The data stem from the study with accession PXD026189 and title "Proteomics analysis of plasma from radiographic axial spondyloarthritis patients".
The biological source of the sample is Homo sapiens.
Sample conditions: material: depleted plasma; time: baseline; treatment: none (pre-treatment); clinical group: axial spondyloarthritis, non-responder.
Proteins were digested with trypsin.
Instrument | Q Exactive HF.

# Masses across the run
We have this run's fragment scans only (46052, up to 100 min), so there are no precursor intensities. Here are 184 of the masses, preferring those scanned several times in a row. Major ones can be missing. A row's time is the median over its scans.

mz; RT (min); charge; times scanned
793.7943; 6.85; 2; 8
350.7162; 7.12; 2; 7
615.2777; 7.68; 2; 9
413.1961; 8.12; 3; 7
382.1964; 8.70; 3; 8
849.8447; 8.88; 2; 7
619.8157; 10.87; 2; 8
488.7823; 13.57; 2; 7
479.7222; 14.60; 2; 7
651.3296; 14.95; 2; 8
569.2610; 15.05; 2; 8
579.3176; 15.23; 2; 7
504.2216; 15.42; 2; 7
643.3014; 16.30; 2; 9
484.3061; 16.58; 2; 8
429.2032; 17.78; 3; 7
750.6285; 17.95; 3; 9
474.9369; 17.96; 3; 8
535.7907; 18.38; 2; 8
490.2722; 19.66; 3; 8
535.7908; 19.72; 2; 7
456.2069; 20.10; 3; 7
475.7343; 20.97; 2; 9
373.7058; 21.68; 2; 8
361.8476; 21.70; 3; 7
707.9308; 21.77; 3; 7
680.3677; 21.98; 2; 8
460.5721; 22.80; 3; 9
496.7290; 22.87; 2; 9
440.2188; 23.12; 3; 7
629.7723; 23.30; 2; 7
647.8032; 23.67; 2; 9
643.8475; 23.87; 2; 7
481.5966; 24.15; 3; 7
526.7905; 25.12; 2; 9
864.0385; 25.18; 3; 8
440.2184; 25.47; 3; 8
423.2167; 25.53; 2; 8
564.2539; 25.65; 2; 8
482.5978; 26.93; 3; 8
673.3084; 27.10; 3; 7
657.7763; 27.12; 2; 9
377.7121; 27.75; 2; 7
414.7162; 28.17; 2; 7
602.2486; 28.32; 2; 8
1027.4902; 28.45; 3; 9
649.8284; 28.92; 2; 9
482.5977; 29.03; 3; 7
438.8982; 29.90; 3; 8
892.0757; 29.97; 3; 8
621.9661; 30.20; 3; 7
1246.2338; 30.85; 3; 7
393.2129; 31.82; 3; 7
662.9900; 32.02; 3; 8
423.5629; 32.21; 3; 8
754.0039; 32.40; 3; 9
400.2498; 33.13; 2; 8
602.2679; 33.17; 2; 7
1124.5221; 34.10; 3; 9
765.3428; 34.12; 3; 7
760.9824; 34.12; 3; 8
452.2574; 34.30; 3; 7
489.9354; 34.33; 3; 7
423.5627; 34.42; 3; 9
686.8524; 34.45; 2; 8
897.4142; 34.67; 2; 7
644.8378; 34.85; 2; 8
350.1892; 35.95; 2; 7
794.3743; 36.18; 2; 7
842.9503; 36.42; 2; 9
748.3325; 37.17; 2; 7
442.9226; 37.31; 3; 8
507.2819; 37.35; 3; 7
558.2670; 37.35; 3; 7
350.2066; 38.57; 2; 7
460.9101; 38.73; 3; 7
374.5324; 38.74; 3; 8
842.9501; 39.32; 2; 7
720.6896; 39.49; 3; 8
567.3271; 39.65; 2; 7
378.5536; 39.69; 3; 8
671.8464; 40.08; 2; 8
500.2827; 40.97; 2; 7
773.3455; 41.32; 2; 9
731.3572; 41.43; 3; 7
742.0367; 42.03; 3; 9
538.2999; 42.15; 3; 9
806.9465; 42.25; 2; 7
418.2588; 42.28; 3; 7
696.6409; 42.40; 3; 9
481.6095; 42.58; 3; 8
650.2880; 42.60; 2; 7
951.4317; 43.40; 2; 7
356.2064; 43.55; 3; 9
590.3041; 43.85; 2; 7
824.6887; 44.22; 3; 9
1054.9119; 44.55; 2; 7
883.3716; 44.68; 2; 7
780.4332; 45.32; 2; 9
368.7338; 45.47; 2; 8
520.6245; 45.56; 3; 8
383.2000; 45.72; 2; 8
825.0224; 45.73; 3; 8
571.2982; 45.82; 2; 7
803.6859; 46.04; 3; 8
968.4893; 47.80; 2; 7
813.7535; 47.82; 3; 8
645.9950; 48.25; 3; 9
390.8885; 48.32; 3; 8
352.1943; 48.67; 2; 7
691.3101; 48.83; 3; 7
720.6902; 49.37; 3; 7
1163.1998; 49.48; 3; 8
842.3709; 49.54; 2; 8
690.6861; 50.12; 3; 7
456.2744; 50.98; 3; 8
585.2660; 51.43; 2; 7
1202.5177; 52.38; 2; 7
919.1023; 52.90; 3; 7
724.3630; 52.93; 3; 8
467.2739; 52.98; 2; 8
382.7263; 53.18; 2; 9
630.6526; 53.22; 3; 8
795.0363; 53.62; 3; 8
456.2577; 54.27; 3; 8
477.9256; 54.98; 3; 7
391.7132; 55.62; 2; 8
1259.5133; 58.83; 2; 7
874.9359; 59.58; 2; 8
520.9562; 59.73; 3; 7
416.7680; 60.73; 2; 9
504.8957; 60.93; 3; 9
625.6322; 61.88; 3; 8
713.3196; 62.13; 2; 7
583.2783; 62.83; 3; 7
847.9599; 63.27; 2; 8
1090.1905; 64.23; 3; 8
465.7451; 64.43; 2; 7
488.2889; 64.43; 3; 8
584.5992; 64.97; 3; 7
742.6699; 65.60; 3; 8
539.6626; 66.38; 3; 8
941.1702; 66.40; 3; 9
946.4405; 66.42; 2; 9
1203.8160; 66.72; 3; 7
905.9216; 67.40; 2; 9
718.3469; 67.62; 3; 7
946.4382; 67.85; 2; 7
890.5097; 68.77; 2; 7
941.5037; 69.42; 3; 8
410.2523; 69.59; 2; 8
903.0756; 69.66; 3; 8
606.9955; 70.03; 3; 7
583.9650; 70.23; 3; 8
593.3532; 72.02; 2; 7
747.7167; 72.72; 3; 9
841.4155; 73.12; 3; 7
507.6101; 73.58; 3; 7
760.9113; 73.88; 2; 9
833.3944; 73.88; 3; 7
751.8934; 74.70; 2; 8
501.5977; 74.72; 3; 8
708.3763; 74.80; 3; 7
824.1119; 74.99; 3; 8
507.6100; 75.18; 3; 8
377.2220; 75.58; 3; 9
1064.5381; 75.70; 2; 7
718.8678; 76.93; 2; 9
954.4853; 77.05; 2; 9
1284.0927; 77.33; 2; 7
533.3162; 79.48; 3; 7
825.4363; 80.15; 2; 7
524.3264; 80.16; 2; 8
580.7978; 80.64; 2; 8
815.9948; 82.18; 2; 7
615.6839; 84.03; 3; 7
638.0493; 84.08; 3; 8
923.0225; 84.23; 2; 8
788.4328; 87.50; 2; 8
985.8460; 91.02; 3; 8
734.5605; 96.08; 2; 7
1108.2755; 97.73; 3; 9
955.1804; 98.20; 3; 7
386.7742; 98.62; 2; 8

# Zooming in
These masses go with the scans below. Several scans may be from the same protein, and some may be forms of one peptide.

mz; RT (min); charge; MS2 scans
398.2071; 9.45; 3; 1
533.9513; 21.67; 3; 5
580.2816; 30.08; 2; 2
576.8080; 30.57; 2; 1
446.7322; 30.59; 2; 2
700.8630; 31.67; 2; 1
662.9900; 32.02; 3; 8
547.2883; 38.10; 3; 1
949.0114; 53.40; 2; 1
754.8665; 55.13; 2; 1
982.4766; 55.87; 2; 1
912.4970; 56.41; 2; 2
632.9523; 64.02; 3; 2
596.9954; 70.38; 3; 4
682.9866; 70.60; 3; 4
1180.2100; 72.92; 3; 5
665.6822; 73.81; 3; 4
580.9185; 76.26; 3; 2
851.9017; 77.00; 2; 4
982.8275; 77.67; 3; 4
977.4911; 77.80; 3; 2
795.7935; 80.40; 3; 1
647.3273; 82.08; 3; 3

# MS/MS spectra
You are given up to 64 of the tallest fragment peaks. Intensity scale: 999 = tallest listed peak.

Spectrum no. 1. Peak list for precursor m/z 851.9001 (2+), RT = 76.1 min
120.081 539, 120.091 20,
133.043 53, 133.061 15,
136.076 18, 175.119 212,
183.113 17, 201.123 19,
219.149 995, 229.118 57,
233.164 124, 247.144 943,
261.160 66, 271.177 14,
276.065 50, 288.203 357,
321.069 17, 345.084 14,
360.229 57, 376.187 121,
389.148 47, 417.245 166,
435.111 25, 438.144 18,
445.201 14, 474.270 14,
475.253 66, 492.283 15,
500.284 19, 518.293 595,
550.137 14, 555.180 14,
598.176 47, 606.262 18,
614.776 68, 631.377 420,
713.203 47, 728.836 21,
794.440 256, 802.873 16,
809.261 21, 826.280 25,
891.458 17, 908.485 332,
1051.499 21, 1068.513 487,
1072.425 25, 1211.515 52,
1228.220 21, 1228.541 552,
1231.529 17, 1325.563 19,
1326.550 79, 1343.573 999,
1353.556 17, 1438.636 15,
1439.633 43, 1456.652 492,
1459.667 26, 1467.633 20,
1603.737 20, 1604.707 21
Candidate peptides:
#1 VFLDC(+57.02)C(+57.02)NYITELR (99%)
From: Complement C3 (C3, P01024)
Assignments:
175.119: y1
288.203: y2
417.245: y3
518.293: y4
631.377: y5
794.440: y6
908.485: y7
1068.513: y8
1228.541: y9
614.776: y9(2+)
1343.573: y10
1456.652: y11
728.836: y11(2+)
1603.737: y12
247.144: b2
360.229: b3
475.253: b4
1072.425: b8
271.177: y2-NH3
500.284: y4-H2O
891.458: y7-NH3
1211.515: y9-NH3
606.262: y9-NH3(2+)
1325.563: y10-H2O
1326.550: y10-NH3
1438.636: y11-H2O
1439.633: y11-NH3
219.149: a2
201.123: internal-LD-CO
229.118: internal-LD
233.164: internal-FL-CO
261.160: internal-FL
276.065: internal-DC(+57.02)
321.069: internal-C(+57.02)C(+57.02)
376.187: internal-FLD
389.148: internal-LDC(+57.02)
435.111: internal-C(+57.02)C(+57.02)N
438.144: internal-C(+57.02)NY
550.137: internal-DC(+57.02)C(+57.02)N
598.176: internal-C(+57.02)C(+57.02)NY
120.081: immonium F
133.043: immonium C(cam)
136.076: immonium Y

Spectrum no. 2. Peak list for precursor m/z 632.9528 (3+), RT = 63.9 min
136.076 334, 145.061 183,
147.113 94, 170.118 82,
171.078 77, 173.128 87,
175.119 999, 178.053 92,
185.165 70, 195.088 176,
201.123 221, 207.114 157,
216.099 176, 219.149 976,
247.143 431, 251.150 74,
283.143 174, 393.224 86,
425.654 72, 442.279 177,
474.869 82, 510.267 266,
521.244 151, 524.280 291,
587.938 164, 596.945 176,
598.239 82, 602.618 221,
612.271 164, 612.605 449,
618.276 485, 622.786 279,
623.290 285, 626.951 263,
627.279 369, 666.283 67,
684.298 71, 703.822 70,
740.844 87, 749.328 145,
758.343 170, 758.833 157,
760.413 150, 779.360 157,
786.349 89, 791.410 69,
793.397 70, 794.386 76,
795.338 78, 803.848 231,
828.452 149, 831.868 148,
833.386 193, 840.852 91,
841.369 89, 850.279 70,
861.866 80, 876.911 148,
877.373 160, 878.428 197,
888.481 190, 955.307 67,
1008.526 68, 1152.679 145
Candidate peptides: no reliable match

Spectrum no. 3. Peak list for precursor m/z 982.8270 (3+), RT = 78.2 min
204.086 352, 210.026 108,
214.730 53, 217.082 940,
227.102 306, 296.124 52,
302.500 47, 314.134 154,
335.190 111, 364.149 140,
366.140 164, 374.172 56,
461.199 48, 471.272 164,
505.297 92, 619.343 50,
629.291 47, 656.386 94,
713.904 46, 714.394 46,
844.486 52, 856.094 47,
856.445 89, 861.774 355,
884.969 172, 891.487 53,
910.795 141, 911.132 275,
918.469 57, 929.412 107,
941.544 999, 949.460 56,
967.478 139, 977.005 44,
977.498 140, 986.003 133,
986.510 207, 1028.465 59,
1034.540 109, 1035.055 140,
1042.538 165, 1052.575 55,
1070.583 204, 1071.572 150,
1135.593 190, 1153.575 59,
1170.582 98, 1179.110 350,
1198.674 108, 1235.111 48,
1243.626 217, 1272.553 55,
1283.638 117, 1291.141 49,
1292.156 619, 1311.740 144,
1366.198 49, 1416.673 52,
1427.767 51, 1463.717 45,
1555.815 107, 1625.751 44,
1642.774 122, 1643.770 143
Candidate peptides:
#1 SEFPESWLW(+15.99)NVEDLKEPPKNGISTK (85%)
From: Complement C3 (C3, P01024)
Assignments:
335.190: y3
505.297: y5
619.343: y6
844.486: y8
941.544: y9
471.272: y9(2+)
1070.583: y10
1198.674: y11
1311.740: y12
656.386: y12(2+)
713.904: y13(2+)
1555.815: y14
884.969: y16(2+)
986.003: y17(2+)
1042.538: y18(2+)
1135.593: y19(2+)
1179.110: y20(2+)
1243.626: y21(2+)
1292.156: y22(2+)
861.774: y22(3+)
910.795: y23(3+)
217.082: b2
364.149: b3
461.199: b4
1052.575: y10-H2O
977.005: y17-H2O(2+)
977.498: y17-NH3(2+)
1170.582: y20-NH3(2+)
1235.111: y21-NH3(2+)
1283.638: y22-NH3(2+)
227.102: internal-PE
296.124: internal-PES-H2O
314.134: internal-PES
374.172: internal-EFP
911.132: y23(3+)+i
986.510: y17(2+)+i

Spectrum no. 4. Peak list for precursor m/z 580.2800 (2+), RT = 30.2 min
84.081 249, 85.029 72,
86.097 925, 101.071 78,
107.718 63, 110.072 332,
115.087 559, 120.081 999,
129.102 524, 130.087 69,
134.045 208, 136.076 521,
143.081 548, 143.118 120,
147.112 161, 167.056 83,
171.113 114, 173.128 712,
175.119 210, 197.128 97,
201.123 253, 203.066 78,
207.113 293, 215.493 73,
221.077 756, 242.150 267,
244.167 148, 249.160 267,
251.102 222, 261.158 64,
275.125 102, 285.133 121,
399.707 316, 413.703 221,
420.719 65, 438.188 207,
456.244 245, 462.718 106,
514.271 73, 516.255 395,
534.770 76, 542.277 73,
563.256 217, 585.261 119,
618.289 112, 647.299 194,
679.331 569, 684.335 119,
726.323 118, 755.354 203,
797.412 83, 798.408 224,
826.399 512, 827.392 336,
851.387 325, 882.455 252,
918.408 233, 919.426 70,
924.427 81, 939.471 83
Candidate peptides:
#1 AAVYHHFISD (99%)
From: Complement C3 (C3, P01024)
Assignments:
134.045: y1
221.077: y2
618.289: y5
755.354: y6
918.408: y7
143.081: b2
242.150: b3
542.277: b5
679.331: b6
826.399: b7
413.703: b7(2+)
939.471: b8
203.066: y2-H2O
115.087: a2
798.408: a7
143.118: internal-AV-CO
171.113: internal-AV
173.128: internal-IS-CO
201.123: internal-IS
261.158: internal-FI
275.125: internal-HH
285.133: internal-HF
438.188: internal-YHH
86.097: immonium L/I
110.072: immonium H
120.081: immonium F
136.076: immonium Y

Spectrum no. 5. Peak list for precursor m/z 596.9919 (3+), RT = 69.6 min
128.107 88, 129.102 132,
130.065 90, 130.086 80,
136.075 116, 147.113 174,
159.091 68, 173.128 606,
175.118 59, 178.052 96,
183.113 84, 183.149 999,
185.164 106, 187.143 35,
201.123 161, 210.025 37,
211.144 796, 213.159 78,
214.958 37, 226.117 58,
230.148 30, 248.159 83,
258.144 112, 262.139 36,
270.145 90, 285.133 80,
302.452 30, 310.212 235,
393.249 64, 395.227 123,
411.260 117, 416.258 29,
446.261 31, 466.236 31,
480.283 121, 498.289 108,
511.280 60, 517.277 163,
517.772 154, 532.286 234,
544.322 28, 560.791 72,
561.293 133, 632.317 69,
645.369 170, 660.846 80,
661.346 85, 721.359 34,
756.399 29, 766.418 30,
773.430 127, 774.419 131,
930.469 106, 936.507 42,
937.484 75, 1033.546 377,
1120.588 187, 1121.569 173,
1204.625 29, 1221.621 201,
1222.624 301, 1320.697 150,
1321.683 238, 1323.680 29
Candidate peptides:
#1 SGIPIVTSPYQIHFTK via the M+1 peak (30%)
#2 SGIPIVTSPYQ(+0.98)IHFTK (20%)
A deamidated peptide is hard to tell from a heavier isotope of the unmodified one.
From: Complement C3 (C3, P01024), if the peptide is right
Assignments, taking the likeliest candidate:
147.113: y1
248.159: y2
395.227: y3
532.286: y4
645.369: y5
773.430: y6
1033.546: y8
517.277: y8(2+)
1120.588: y9
560.791: y9(2+)
1221.621: y10
1320.697: y11
660.846: y11(2+)
258.144: b3
129.102: y1-H2O
130.086: y1-NH3
756.399: y6-NH3
230.148: a3
310.212: internal-PIV
411.260: internal-PIVT
498.289: internal-PIVTS
136.075: immonium Y
561.293: y9(2+)+i
661.346: y11(2+)+i
1222.624: y10+i

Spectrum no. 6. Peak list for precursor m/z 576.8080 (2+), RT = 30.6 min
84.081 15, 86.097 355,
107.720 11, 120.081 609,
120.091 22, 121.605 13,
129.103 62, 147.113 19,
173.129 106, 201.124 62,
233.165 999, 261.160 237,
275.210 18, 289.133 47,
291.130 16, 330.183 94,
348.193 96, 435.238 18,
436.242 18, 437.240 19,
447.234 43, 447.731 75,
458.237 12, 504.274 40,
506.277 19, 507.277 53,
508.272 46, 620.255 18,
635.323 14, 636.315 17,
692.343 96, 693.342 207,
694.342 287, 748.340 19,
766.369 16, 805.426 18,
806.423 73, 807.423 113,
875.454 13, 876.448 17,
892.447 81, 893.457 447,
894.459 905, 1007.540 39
Candidate peptides:
#1 FISLGEAC(+57.02)KK (99%)
From: Complement C3 (C3, P01024)
Assignments:
147.113: y1
275.210: y2
435.238: y3
506.277: y4
635.323: y5
692.343: y6
805.426: y7
892.447: y8
261.160: b2
348.193: b3
129.103: y1-H2O
330.183: b3-H2O
233.165: a2
173.129: internal-IS-CO
201.124: internal-IS
289.133: internal-C(+57.02)K
84.081: immonium K-NH3
86.097: immonium L/I
120.081: immonium F

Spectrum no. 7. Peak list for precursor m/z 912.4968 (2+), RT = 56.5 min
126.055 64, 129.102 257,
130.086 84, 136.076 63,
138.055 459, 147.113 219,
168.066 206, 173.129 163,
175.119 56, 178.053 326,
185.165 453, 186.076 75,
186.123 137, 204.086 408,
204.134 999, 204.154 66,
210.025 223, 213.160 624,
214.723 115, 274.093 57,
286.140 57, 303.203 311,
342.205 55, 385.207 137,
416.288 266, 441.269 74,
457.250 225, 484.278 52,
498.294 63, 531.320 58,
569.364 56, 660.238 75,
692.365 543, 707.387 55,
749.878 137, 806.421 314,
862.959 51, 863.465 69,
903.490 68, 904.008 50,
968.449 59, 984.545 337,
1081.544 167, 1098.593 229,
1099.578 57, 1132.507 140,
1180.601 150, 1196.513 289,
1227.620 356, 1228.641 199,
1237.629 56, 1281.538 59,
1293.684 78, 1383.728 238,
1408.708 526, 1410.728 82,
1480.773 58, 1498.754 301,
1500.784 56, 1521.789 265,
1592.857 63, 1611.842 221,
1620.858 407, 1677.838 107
Candidate peptides:
#1 VLLDGVQ(+0.98)NPRAEDLVGK (95%)
From: Complement C3 (C3, P01024)
Assignments:
147.113: y1
204.134: y2
303.203: y3
416.288: y4
531.320: y5
984.545: y9
1098.593: y10
1227.620: y11
1383.728: y13
692.365: y13(2+)
1498.754: y14
749.878: y14(2+)
1611.842: y15
806.421: y15(2+)
862.959: y16(2+)
213.160: b2
441.269: b4
498.294: b5
1293.684: b12
1408.708: b13
1521.789: b14
1620.858: b15
129.102: y1-H2O
130.086: y1-NH3
186.123: y2-H2O
185.165: a2
1592.857: a15
903.490: precursor-H2O(2+)
286.140: internal-LDG
342.205: internal-LLD
385.207: internal-LDGV
863.465: y16(2+)+i

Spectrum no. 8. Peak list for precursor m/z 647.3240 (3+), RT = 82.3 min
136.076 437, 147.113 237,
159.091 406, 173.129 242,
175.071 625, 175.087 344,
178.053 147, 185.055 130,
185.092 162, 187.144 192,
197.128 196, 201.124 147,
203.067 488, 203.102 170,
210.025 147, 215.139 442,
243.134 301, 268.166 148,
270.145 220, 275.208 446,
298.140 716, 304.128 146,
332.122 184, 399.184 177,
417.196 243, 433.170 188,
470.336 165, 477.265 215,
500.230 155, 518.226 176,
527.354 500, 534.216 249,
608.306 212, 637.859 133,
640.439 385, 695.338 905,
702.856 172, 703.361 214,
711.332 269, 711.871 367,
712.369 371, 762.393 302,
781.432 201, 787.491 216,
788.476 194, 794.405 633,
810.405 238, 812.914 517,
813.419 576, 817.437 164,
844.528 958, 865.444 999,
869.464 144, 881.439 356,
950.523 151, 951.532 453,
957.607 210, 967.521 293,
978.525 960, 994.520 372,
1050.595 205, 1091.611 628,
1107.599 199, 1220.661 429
Candidate peptides:
#1 DSITTW(+15.99)EILAVSMSDKK (60%)
#2 DSITTWEILAVSM(+15.99)SDKK (25%)
Too few site-determining ions to place the modification firmly.
From: Complement C3 (C3, P01024)
Assignments, taking the likeliest candidate:
147.113: y1
275.208: y2
477.265: y4
608.306: y5
695.338: y6
794.405: y7
865.444: y8
978.525: y9
1091.611: y10
1220.661: y11
711.871: y12(2+)
762.393: y13(2+)
812.914: y14(2+)
869.464: y15(2+)
203.067: b2
417.196: b4
702.856: y12-H2O(2+)
703.361: y12-NH3(2+)
185.055: b2-H2O
298.140: b3-H2O
399.184: b4-H2O
500.230: b5-H2O
175.071: a2
173.129: internal-SI-CO
185.092: internal-TT-H2O
187.144: internal-IT-CO
197.128: internal-IT-H2O
201.124: internal-SI
203.102: internal-TT
215.139: internal-IT
243.134: internal-EI
304.128: internal-TW(+15.99)
332.122: internal-W(+15.99)E
433.170: internal-TW(+15.99)E
534.216: internal-TTW(+15.99)E
159.091: immonium W
712.369: y12(2+)+i
813.419: y14(2+)+i

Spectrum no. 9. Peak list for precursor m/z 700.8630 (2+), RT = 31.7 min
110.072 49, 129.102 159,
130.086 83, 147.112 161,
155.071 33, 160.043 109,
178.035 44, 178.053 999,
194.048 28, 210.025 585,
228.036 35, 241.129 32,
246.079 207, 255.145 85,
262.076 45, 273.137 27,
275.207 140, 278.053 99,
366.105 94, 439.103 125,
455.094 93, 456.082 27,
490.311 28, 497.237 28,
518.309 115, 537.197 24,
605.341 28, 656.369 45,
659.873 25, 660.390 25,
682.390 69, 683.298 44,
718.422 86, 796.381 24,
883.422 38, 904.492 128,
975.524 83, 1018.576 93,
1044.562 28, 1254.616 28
Compared with scan 6, the neutral mass is about 248.11 Da heavier. Recurring here: that scan's y1 and y2. Moved by the same mass: that scan's y5 to 883.422 (y8 here).
Candidate peptides:
#1 TRFISLGEAC(+47.98)KK (90%)
From: Complement C3 (C3, P01024)
Assignments:
147.112: y1
275.207: y2
497.237: y4
683.298: y6
796.381: y7
883.422: y8
518.309: b4
605.341: b5
718.422: b6
904.492: b8
975.524: b9
1254.616: b11
129.102: y1-H2O
130.086: y1-NH3
241.129: b2-NH3
490.311: a4

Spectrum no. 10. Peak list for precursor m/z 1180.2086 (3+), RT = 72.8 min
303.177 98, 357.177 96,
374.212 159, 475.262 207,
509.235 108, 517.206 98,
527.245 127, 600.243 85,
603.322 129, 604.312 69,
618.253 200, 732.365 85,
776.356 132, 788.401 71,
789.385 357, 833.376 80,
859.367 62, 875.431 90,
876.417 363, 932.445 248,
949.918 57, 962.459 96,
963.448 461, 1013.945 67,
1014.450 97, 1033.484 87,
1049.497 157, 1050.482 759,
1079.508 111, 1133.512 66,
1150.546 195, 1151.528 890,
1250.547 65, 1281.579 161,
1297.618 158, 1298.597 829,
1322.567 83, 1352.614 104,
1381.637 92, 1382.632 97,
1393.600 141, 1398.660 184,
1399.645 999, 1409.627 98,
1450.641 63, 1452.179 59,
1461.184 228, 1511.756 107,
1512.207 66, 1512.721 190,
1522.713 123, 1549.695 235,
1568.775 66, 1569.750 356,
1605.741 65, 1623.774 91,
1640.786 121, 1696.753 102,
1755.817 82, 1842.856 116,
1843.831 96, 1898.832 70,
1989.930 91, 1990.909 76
Candidate peptides:
#1 ADIGC(+57.02)TPGSGKDYAGVFSDAGLTFTSSSGQ(+0.98)QTAQR (85%)
#2 ADIGC(+57.02)TPGSGKDYAGVFSDAGLTFTSSSGQQ(+0.98)TAQR (15%)
Too few site-determining ions to place the modification firmly.
From: Complement C3 (C3, P01024)
Assignments, taking the likeliest candidate:
303.177: y2
374.212: y3
475.262: y4
603.322: y5
732.365: y6
789.385: y7
876.417: y8
963.448: y9
1050.482: y10
1151.528: y11
1298.597: y12
1399.645: y13
1512.721: y14
1569.750: y15
1640.786: y16
1755.817: y17
1842.856: y18
1989.930: y19
1461.184: y29(2+)
357.177: b4
517.206: b5
618.253: b6
859.367: b9
1322.567: b13
1393.600: b14
1450.641: b15
1549.695: b16
1696.753: b17
1898.832: b19
949.918: b19(2+)
1013.945: b21(2+)
1133.512: y11-H2O
1281.579: y12-NH3
1381.637: y13-H2O
1382.632: y13-NH3
1623.774: y16-NH3
1452.179: y29-H2O(2+)
600.243: b6-H2O
1014.450: b21(2+)+i

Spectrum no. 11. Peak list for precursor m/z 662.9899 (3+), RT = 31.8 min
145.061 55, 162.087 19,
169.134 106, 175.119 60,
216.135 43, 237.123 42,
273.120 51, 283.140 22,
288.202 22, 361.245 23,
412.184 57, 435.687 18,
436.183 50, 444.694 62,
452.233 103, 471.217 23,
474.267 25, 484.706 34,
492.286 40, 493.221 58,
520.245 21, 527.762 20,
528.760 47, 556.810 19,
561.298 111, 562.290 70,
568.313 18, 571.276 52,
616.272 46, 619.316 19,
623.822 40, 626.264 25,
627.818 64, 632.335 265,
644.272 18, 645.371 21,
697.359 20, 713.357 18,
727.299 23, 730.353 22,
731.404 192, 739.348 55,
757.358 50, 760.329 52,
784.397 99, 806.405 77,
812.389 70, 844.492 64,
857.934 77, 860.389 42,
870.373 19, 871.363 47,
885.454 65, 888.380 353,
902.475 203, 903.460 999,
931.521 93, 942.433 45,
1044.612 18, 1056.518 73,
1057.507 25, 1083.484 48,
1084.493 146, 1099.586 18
Candidate peptides:
#1 SGQSEDRQPVPGQQ(+0.98)MTLK (55%)
#2 SGQSEDRQPVPGQ(+0.98)QMTLK (45%)
Too few site-determining ions to place the modification firmly.
From: Complement C3 (C3, P01024)
Assignments, taking the likeliest candidate:
361.245: y3
492.286: y4
806.405: y7
903.460: y8
452.233: y8(2+)
1099.586: y10
857.934: y15(2+)
145.061: b2
273.120: b3
760.329: b7
888.380: b8
444.694: b8(2+)
493.221: b9(2+)
1084.493: b10
885.454: y8-H2O
870.373: b8-H2O
871.363: b8-NH3
435.687: b8-H2O(2+)
436.183: b8-NH3(2+)
484.706: b9-NH3(2+)
860.389: a8
283.140: internal-PGQ
412.184: internal-PGQQ(+0.98)
644.272: internal-PGQQ(+0.98)MT

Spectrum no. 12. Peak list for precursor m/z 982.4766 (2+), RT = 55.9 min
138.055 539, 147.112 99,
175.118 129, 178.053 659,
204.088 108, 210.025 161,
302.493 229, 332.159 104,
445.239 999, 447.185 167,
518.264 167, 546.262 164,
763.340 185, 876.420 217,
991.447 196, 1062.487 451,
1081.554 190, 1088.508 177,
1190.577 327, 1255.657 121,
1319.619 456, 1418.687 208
Candidate peptides:
#1 IW(+31.99)DVVEKADIGC(+57.02)TPGSGK (90%)
From: Complement C3 (C3, P01024)
Assignments:
147.112: y1
445.239: y5
763.340: y8
876.420: y9
991.447: y10
1062.487: y11
1190.577: y12
1319.619: y13
332.159: b2
447.185: b3

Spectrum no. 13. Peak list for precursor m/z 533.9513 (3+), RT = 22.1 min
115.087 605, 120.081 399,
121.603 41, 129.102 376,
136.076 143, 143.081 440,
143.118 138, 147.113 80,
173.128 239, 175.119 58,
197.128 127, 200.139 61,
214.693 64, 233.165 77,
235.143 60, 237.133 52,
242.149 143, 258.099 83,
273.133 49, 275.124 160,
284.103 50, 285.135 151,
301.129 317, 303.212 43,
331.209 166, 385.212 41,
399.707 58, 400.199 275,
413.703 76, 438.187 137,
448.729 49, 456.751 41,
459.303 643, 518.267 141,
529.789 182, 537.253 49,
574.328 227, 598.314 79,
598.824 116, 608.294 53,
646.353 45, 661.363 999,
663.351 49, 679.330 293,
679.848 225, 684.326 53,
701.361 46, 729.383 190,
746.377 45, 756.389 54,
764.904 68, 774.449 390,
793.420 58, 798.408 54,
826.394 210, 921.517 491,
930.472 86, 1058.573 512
Relative to scan 4, this peptide measures about 440.29 Da heavier. Shared peaks include scan 4's b2, b3, b6, b7 and b7(2+). Moved by the same mass: scan 4's y1 to 574.328 (y5 here), y2 to 661.363 (y6 here), y5 to 1058.573 (y9 here).
Candidate peptides:
#1 AAVYHHFISDGVRK (99%)
From: Complement C3 (C3, P01024)
Assignments:
147.113: y1
303.212: y2
459.303: y4
574.328: y5
661.363: y6
774.449: y7
921.517: y8
1058.573: y9
529.789: y9(2+)
598.314: y10(2+)
679.848: y11(2+)
729.383: y12(2+)
764.904: y13(2+)
143.081: b2
242.149: b3
679.330: b6
826.394: b7
413.703: b7(2+)
129.102: y1-H2O
756.389: y13-NH3(2+)
115.087: a2
798.408: a7
273.133: internal-YH-CO
275.124: internal-HH
285.135: internal-HF
301.129: internal-YH
400.199: internal-VYH
438.187: internal-YHH
537.253: internal-VYHH
120.081: immonium F
136.076: immonium Y

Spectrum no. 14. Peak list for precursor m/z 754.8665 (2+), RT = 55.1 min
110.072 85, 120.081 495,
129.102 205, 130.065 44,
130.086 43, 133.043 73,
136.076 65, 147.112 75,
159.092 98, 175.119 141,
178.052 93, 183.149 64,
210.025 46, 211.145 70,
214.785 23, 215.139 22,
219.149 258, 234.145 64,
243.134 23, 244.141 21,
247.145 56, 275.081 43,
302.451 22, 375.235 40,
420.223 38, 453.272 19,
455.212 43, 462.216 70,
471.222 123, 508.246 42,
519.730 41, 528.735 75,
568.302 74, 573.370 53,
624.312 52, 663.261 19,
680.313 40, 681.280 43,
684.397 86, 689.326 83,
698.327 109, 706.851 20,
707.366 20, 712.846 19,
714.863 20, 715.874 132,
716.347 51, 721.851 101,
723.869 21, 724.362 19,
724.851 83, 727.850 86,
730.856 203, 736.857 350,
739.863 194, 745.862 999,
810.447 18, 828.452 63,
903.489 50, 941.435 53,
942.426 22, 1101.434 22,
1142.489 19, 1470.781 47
Candidate peptides:
#1 IPIEDGSGEVVLSR plus a calcium ion in place of two protons (+37.947 Da), site not determined (90%)
From: Complement C3 (C3, P01024)
Assignments:
175.119: y1
375.235: y3
573.370: y5
941.435: y9
471.222: y9(2+)
528.735: y10(2+)
698.327: y13(2+)
211.145: b2
453.272: b4
568.302: b5
244.141: y2-H2O
462.216: y9-H2O(2+)
519.730: y10-H2O(2+)
689.326: y13-H2O(2+)
183.149: a2
745.862: precursor-H2O(2+)
455.212: internal-PIED

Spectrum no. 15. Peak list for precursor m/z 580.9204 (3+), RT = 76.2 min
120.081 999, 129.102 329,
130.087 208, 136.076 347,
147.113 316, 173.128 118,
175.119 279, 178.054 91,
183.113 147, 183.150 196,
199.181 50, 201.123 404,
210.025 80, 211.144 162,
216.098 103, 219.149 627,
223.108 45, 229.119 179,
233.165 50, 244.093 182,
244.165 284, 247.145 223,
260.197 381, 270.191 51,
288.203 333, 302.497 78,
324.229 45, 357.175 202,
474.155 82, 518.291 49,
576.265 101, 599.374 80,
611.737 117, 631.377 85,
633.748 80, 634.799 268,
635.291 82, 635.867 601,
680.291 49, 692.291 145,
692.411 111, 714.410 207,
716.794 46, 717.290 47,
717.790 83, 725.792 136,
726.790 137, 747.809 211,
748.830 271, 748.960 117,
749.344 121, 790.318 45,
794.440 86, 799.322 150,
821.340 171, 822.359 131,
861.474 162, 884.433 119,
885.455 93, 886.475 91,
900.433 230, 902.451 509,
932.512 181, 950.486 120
Candidate peptides: none found

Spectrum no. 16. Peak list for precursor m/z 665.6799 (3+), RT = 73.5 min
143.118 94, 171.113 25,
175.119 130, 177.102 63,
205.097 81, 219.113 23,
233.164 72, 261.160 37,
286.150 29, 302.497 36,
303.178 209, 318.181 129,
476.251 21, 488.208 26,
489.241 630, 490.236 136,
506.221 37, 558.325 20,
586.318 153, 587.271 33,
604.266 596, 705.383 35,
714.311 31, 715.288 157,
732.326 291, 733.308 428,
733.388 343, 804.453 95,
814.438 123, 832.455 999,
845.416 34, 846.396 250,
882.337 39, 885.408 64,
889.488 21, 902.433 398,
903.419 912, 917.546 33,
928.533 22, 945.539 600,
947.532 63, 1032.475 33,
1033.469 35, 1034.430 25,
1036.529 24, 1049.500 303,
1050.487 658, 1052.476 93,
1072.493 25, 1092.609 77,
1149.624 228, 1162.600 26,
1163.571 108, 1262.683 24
Candidate peptides:
#1 KVEGTAFVIFGIQ(+0.98)DGEQR (85%)
#2 KVEGTAFVIFGIQDGEQR via the M+1 peak (5%)
A deamidated peptide is hard to tell from a heavier isotope of the unmodified one.
From: Complement C3 (C3, P01024)
Assignments, taking the likeliest candidate:
175.119: y1
303.178: y2
489.241: y4
604.266: y5
733.308: y6
846.396: y7
903.419: y8
1050.487: y9
1163.571: y10
586.318: b6
733.388: b7
832.455: b8
945.539: b9
1092.609: b10
1149.624: b11
286.150: y2-NH3
885.408: y8-H2O
1032.475: y9-H2O
814.438: b8-H2O
558.325: a6
917.546: a9
143.118: internal-GI-CO
171.113: internal-GI
177.102: internal-FG-CO
205.097: internal-FG
219.113: internal-AF
233.164: internal-IF-CO
261.160: internal-IF
318.181: internal-AFV
1033.469: y9-H2O+i

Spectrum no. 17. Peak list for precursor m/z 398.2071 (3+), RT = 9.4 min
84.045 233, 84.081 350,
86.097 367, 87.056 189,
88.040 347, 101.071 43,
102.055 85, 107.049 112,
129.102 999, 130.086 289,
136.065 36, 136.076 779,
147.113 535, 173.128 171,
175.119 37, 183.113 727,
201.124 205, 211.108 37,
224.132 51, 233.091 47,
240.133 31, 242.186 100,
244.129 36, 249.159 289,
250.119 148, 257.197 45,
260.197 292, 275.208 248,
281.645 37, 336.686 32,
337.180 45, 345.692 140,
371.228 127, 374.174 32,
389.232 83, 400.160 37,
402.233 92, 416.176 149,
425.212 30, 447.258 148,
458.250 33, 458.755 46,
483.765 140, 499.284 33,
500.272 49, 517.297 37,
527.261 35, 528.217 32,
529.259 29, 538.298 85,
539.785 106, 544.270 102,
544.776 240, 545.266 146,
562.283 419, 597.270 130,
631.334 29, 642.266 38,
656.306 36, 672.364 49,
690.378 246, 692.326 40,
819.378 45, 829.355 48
Candidate peptides:
#1 NYRQNQELK (99%)
From: Complement C3 (C3, P01024)
Assignments:
147.113: y1
260.197: y2
389.232: y3
517.297: y4
631.334: y5
458.250: y7(2+)
539.785: y8(2+)
562.283: b4
281.645: b4(2+)
129.102: y1-H2O
130.086: y1-NH3
242.186: y2-H2O
371.228: y3-H2O
499.284: y4-H2O
500.272: y4-NH3
544.270: b4-H2O
87.056: a1
250.119: a2
84.045: immonium E-H2O
84.081: immonium K-NH3
86.097: immonium L/I
101.071: immonium Q
102.055: immonium E
136.076: immonium Y

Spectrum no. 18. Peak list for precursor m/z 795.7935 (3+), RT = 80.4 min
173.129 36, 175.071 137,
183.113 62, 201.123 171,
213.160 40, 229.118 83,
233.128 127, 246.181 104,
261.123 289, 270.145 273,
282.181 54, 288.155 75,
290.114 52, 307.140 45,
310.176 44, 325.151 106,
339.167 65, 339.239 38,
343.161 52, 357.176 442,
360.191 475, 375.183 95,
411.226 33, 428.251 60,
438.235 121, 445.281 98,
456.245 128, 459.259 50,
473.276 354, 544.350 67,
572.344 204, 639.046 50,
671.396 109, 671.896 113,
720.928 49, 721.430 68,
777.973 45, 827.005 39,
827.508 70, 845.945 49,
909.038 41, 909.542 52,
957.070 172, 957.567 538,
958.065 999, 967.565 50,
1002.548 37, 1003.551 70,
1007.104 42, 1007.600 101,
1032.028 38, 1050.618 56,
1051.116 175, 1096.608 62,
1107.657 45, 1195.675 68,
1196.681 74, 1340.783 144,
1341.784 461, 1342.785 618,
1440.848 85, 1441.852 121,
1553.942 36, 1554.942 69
Candidate peptides:
#1 SSLSVPYVIVPLKTGLQEVEVK (90%)
From: Complement C3 (C3, P01024)
Assignments:
246.181: y2
1002.548: y9
1340.783: y12
175.071: b2
288.155: b3
270.145: b3-H2O
357.176: b4-H2O
456.245: b5-H2O

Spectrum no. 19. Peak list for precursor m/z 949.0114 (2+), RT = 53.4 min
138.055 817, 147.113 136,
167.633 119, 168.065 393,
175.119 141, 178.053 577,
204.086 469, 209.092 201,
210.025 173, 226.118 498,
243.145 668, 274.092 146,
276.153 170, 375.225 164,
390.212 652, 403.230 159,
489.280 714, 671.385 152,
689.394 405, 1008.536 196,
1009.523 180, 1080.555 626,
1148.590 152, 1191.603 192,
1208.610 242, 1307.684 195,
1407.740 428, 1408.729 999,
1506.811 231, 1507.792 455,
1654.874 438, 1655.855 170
Candidate peptides:
#1 NKFVTVQATFGTQ(+0.98)VVEK (90%)
From: Complement C3 (C3, P01024)
Assignments:
147.113: y1
276.153: y2
375.225: y3
1009.523: y9
1080.555: y10
1208.610: y11
1307.684: y12
1408.729: y13
1507.792: y14
1654.874: y15
243.145: b2
390.212: b3
489.280: b4
689.394: b6
1191.603: y11-NH3
226.118: b2-NH3
671.385: b6-H2O

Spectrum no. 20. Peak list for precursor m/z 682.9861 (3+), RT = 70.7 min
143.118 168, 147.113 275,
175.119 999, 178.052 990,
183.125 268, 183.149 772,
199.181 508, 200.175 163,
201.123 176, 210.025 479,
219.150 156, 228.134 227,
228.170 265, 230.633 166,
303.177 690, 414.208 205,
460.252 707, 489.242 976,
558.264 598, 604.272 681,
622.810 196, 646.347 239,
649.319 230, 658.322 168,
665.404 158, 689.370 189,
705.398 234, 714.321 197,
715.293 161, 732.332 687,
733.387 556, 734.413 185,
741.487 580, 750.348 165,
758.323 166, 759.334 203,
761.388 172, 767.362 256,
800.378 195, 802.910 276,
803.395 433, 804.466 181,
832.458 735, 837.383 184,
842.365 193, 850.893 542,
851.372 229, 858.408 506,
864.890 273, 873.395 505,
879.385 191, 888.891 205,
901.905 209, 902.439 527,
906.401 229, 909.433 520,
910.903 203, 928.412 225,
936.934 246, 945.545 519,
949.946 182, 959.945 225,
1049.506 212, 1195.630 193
Candidate peptides: unidentified

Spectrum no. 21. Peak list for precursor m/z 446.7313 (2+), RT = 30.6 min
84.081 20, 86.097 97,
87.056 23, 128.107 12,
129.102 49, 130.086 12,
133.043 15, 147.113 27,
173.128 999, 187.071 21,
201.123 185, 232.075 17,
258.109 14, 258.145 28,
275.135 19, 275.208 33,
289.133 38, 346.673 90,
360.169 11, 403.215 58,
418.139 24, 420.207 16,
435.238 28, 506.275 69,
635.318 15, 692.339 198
Against scan 6, the neutral mass is about 260.15 Da lighter. Recurring here: scan 6's y1, y2, y3, y4, y5 and y6.
Candidate peptides:
#1 SLGEAC(+57.02)KK (99%)
From: Complement C3 (C3, P01024)
Assignments:
147.113: y1
275.208: y2
435.238: y3
506.275: y4
635.318: y5
692.339: y6
346.673: y6(2+)
403.215: y7(2+)
201.123: b2
258.145: b3
129.102: y1-H2O
130.086: y1-NH3
173.128: a2
187.071: internal-GE
232.075: internal-AC(+57.02)
258.109: internal-GEA
289.133: internal-C(+57.02)K
360.169: internal-AC(+57.02)K
418.139: internal-GEAC(+57.02)
84.081: immonium K-NH3
86.097: immonium L/I
133.043: immonium C(cam)

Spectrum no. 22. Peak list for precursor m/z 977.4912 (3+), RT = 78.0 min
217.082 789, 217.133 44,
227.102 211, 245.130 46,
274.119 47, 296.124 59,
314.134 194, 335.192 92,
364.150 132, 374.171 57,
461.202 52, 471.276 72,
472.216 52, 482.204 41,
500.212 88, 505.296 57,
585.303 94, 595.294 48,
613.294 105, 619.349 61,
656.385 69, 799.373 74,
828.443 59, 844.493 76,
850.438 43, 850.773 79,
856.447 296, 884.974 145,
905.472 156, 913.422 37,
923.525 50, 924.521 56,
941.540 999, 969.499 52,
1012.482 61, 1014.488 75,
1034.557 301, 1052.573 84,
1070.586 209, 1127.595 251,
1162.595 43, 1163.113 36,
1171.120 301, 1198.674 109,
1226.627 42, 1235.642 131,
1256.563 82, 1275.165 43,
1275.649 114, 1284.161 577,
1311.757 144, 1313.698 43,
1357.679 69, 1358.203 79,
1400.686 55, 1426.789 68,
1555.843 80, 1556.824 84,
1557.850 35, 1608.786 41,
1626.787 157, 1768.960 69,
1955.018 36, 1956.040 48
Relative to scan 3, this peptide measures about 16.01 Da lighter. Recurring here: that scan's y9, y9(2+), y10, y11, y12, y12(2+), y14 and y16(2+). Shifted by that mass, divided by the ion's charge: that scan's y18(2+) to 1034.557, y19(2+) to 1127.595, y20(2+) to 1171.120, y21(2+) to 1235.642, y22(2+) to 1284.161.
Candidate peptides:
#1 SEFPESWLWNVEDLKEPPKNGISTK (99%)
From: Complement C3 (C3, P01024)
Assignments:
335.192: y3
505.296: y5
619.349: y6
844.493: y8
941.540: y9
471.276: y9(2+)
1070.586: y10
1198.674: y11
1311.757: y12
656.385: y12(2+)
1426.789: y13
1555.843: y14
1768.960: y16
884.974: y16(2+)
1955.018: y17
1034.557: y18(2+)
1127.595: y19(2+)
1171.120: y20(2+)
1235.642: y21(2+)
1284.161: y22(2+)
856.447: y22(3+)
1357.679: y23(2+)
217.082: b2
364.150: b3
461.202: b4
923.525: y9-H2O
924.521: y9-NH3
1052.573: y10-H2O
969.499: y17-NH3(2+)
1162.595: y20-NH3(2+)
1226.627: y21-H2O(2+)
1275.165: y22-H2O(2+)
1275.649: y22-NH3(2+)
217.133: internal-FP-CO
227.102: internal-PE
245.130: internal-FP
274.119: internal-SW
296.124: internal-PES-H2O
314.134: internal-PES
374.171: internal-EFP
500.212: internal-PESW
613.294: internal-PESWL
799.373: internal-PESWLW

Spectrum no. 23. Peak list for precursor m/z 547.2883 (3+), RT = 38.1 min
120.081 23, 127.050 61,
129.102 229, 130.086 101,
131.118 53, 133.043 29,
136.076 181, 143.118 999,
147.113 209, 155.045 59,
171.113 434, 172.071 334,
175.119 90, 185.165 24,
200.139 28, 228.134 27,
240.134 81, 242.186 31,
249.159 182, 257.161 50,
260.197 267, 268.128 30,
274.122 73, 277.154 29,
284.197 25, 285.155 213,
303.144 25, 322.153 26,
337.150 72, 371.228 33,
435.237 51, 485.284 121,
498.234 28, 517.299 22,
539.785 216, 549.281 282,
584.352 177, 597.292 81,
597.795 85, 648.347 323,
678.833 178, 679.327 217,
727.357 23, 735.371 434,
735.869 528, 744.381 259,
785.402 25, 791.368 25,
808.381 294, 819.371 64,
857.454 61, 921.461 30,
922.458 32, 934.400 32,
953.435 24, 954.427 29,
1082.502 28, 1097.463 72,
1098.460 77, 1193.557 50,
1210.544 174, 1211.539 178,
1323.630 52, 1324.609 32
Relative to scan 17, this peptide measures about 447.24 Da heavier. Recurring here: that scan's y1, y2, y4 and y8(2+).
Candidate peptides:
#1 AVLYN(+0.98)YRQNQELK (90%)
#2 AVLYNYRQ(+0.98)NQELK (5%)
Too few site-determining ions to place the modification firmly.
From: Complement C3 (C3, P01024)
Assignments, taking the likeliest candidate:
147.113: y1
260.197: y2
517.299: y4
539.785: y8(2+)
678.833: y10(2+)
735.371: y11(2+)
171.113: b2
284.197: b3
129.102: y1-H2O
130.086: y1-NH3
242.186: y2-H2O
371.228: y3-H2O
143.118: a2
136.076: immonium Y
735.869: y11(2+)+i

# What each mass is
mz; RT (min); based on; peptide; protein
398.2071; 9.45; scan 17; NYRQNQELK; C3
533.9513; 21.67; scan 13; AAVYHHFISDGVRK; C3
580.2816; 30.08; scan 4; AAVYHHFISD; C3
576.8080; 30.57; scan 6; FISLGEAC(+57.02)KK; C3
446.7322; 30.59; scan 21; SLGEAC(+57.02)KK; C3
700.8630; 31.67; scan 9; TRFISLGEAC(+47.98)KK; C3
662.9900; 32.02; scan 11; SGQSEDRQPVPGQQ(+0.98)MTLK (site uncertain); C3
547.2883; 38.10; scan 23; AVLYN(+0.98)YRQNQELK (site uncertain); C3
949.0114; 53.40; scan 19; NKFVTVQATFGTQ(+0.98)VVEK; C3
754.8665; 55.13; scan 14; IPIEDGSGEVVLSR plus a calcium ion in place of two protons (+37.947 Da), site not determined; C3
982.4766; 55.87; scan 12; IW(+31.99)DVVEKADIGC(+57.02)TPGSGK; C3
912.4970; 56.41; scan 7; VLLDGVQ(+0.98)NPRAEDLVGK; C3
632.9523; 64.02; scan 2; unassigned; -
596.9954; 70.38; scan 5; SGIPIVTSPYQIHFTK via the M+1 peak (only a guess); C3, if the peptide is right
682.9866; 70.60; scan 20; unassigned; -
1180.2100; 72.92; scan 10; ADIGC(+57.02)TPGSGKDYAGVFSDAGLTFTSSSGQ(+0.98)QTAQR (site uncertain); C3
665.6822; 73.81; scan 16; KVEGTAFVIFGIQ(+0.98)DGEQR; C3
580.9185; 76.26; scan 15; unassigned; -
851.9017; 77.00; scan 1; VFLDC(+57.02)C(+57.02)NYITELR; C3
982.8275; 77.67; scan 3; SEFPESWLW(+15.99)NVEDLKEPPKNGISTK; C3
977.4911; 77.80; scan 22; SEFPESWLWNVEDLKEPPKNGISTK; C3
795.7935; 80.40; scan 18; SSLSVPYVIVPLKTGLQEVEVK; C3
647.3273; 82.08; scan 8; DSITTW(+15.99)EILAVSMSDKK (site uncertain); C3

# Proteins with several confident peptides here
- Scans 1, 3, 4, 6, 7, 8, 9, 10, 11, 12, 13, 14, 16, 17, 18, 19, 21, 22 and 23: 18 peptides of Complement C3 (C3, P01024). These scans cover residues 103-119, 264-281, 291-304, 306-322, 567-584, 616-657, 711-735, 765-789, 797-813, 849-861 and 892-927 of its 1663 residues. Scan 5 may belong here too.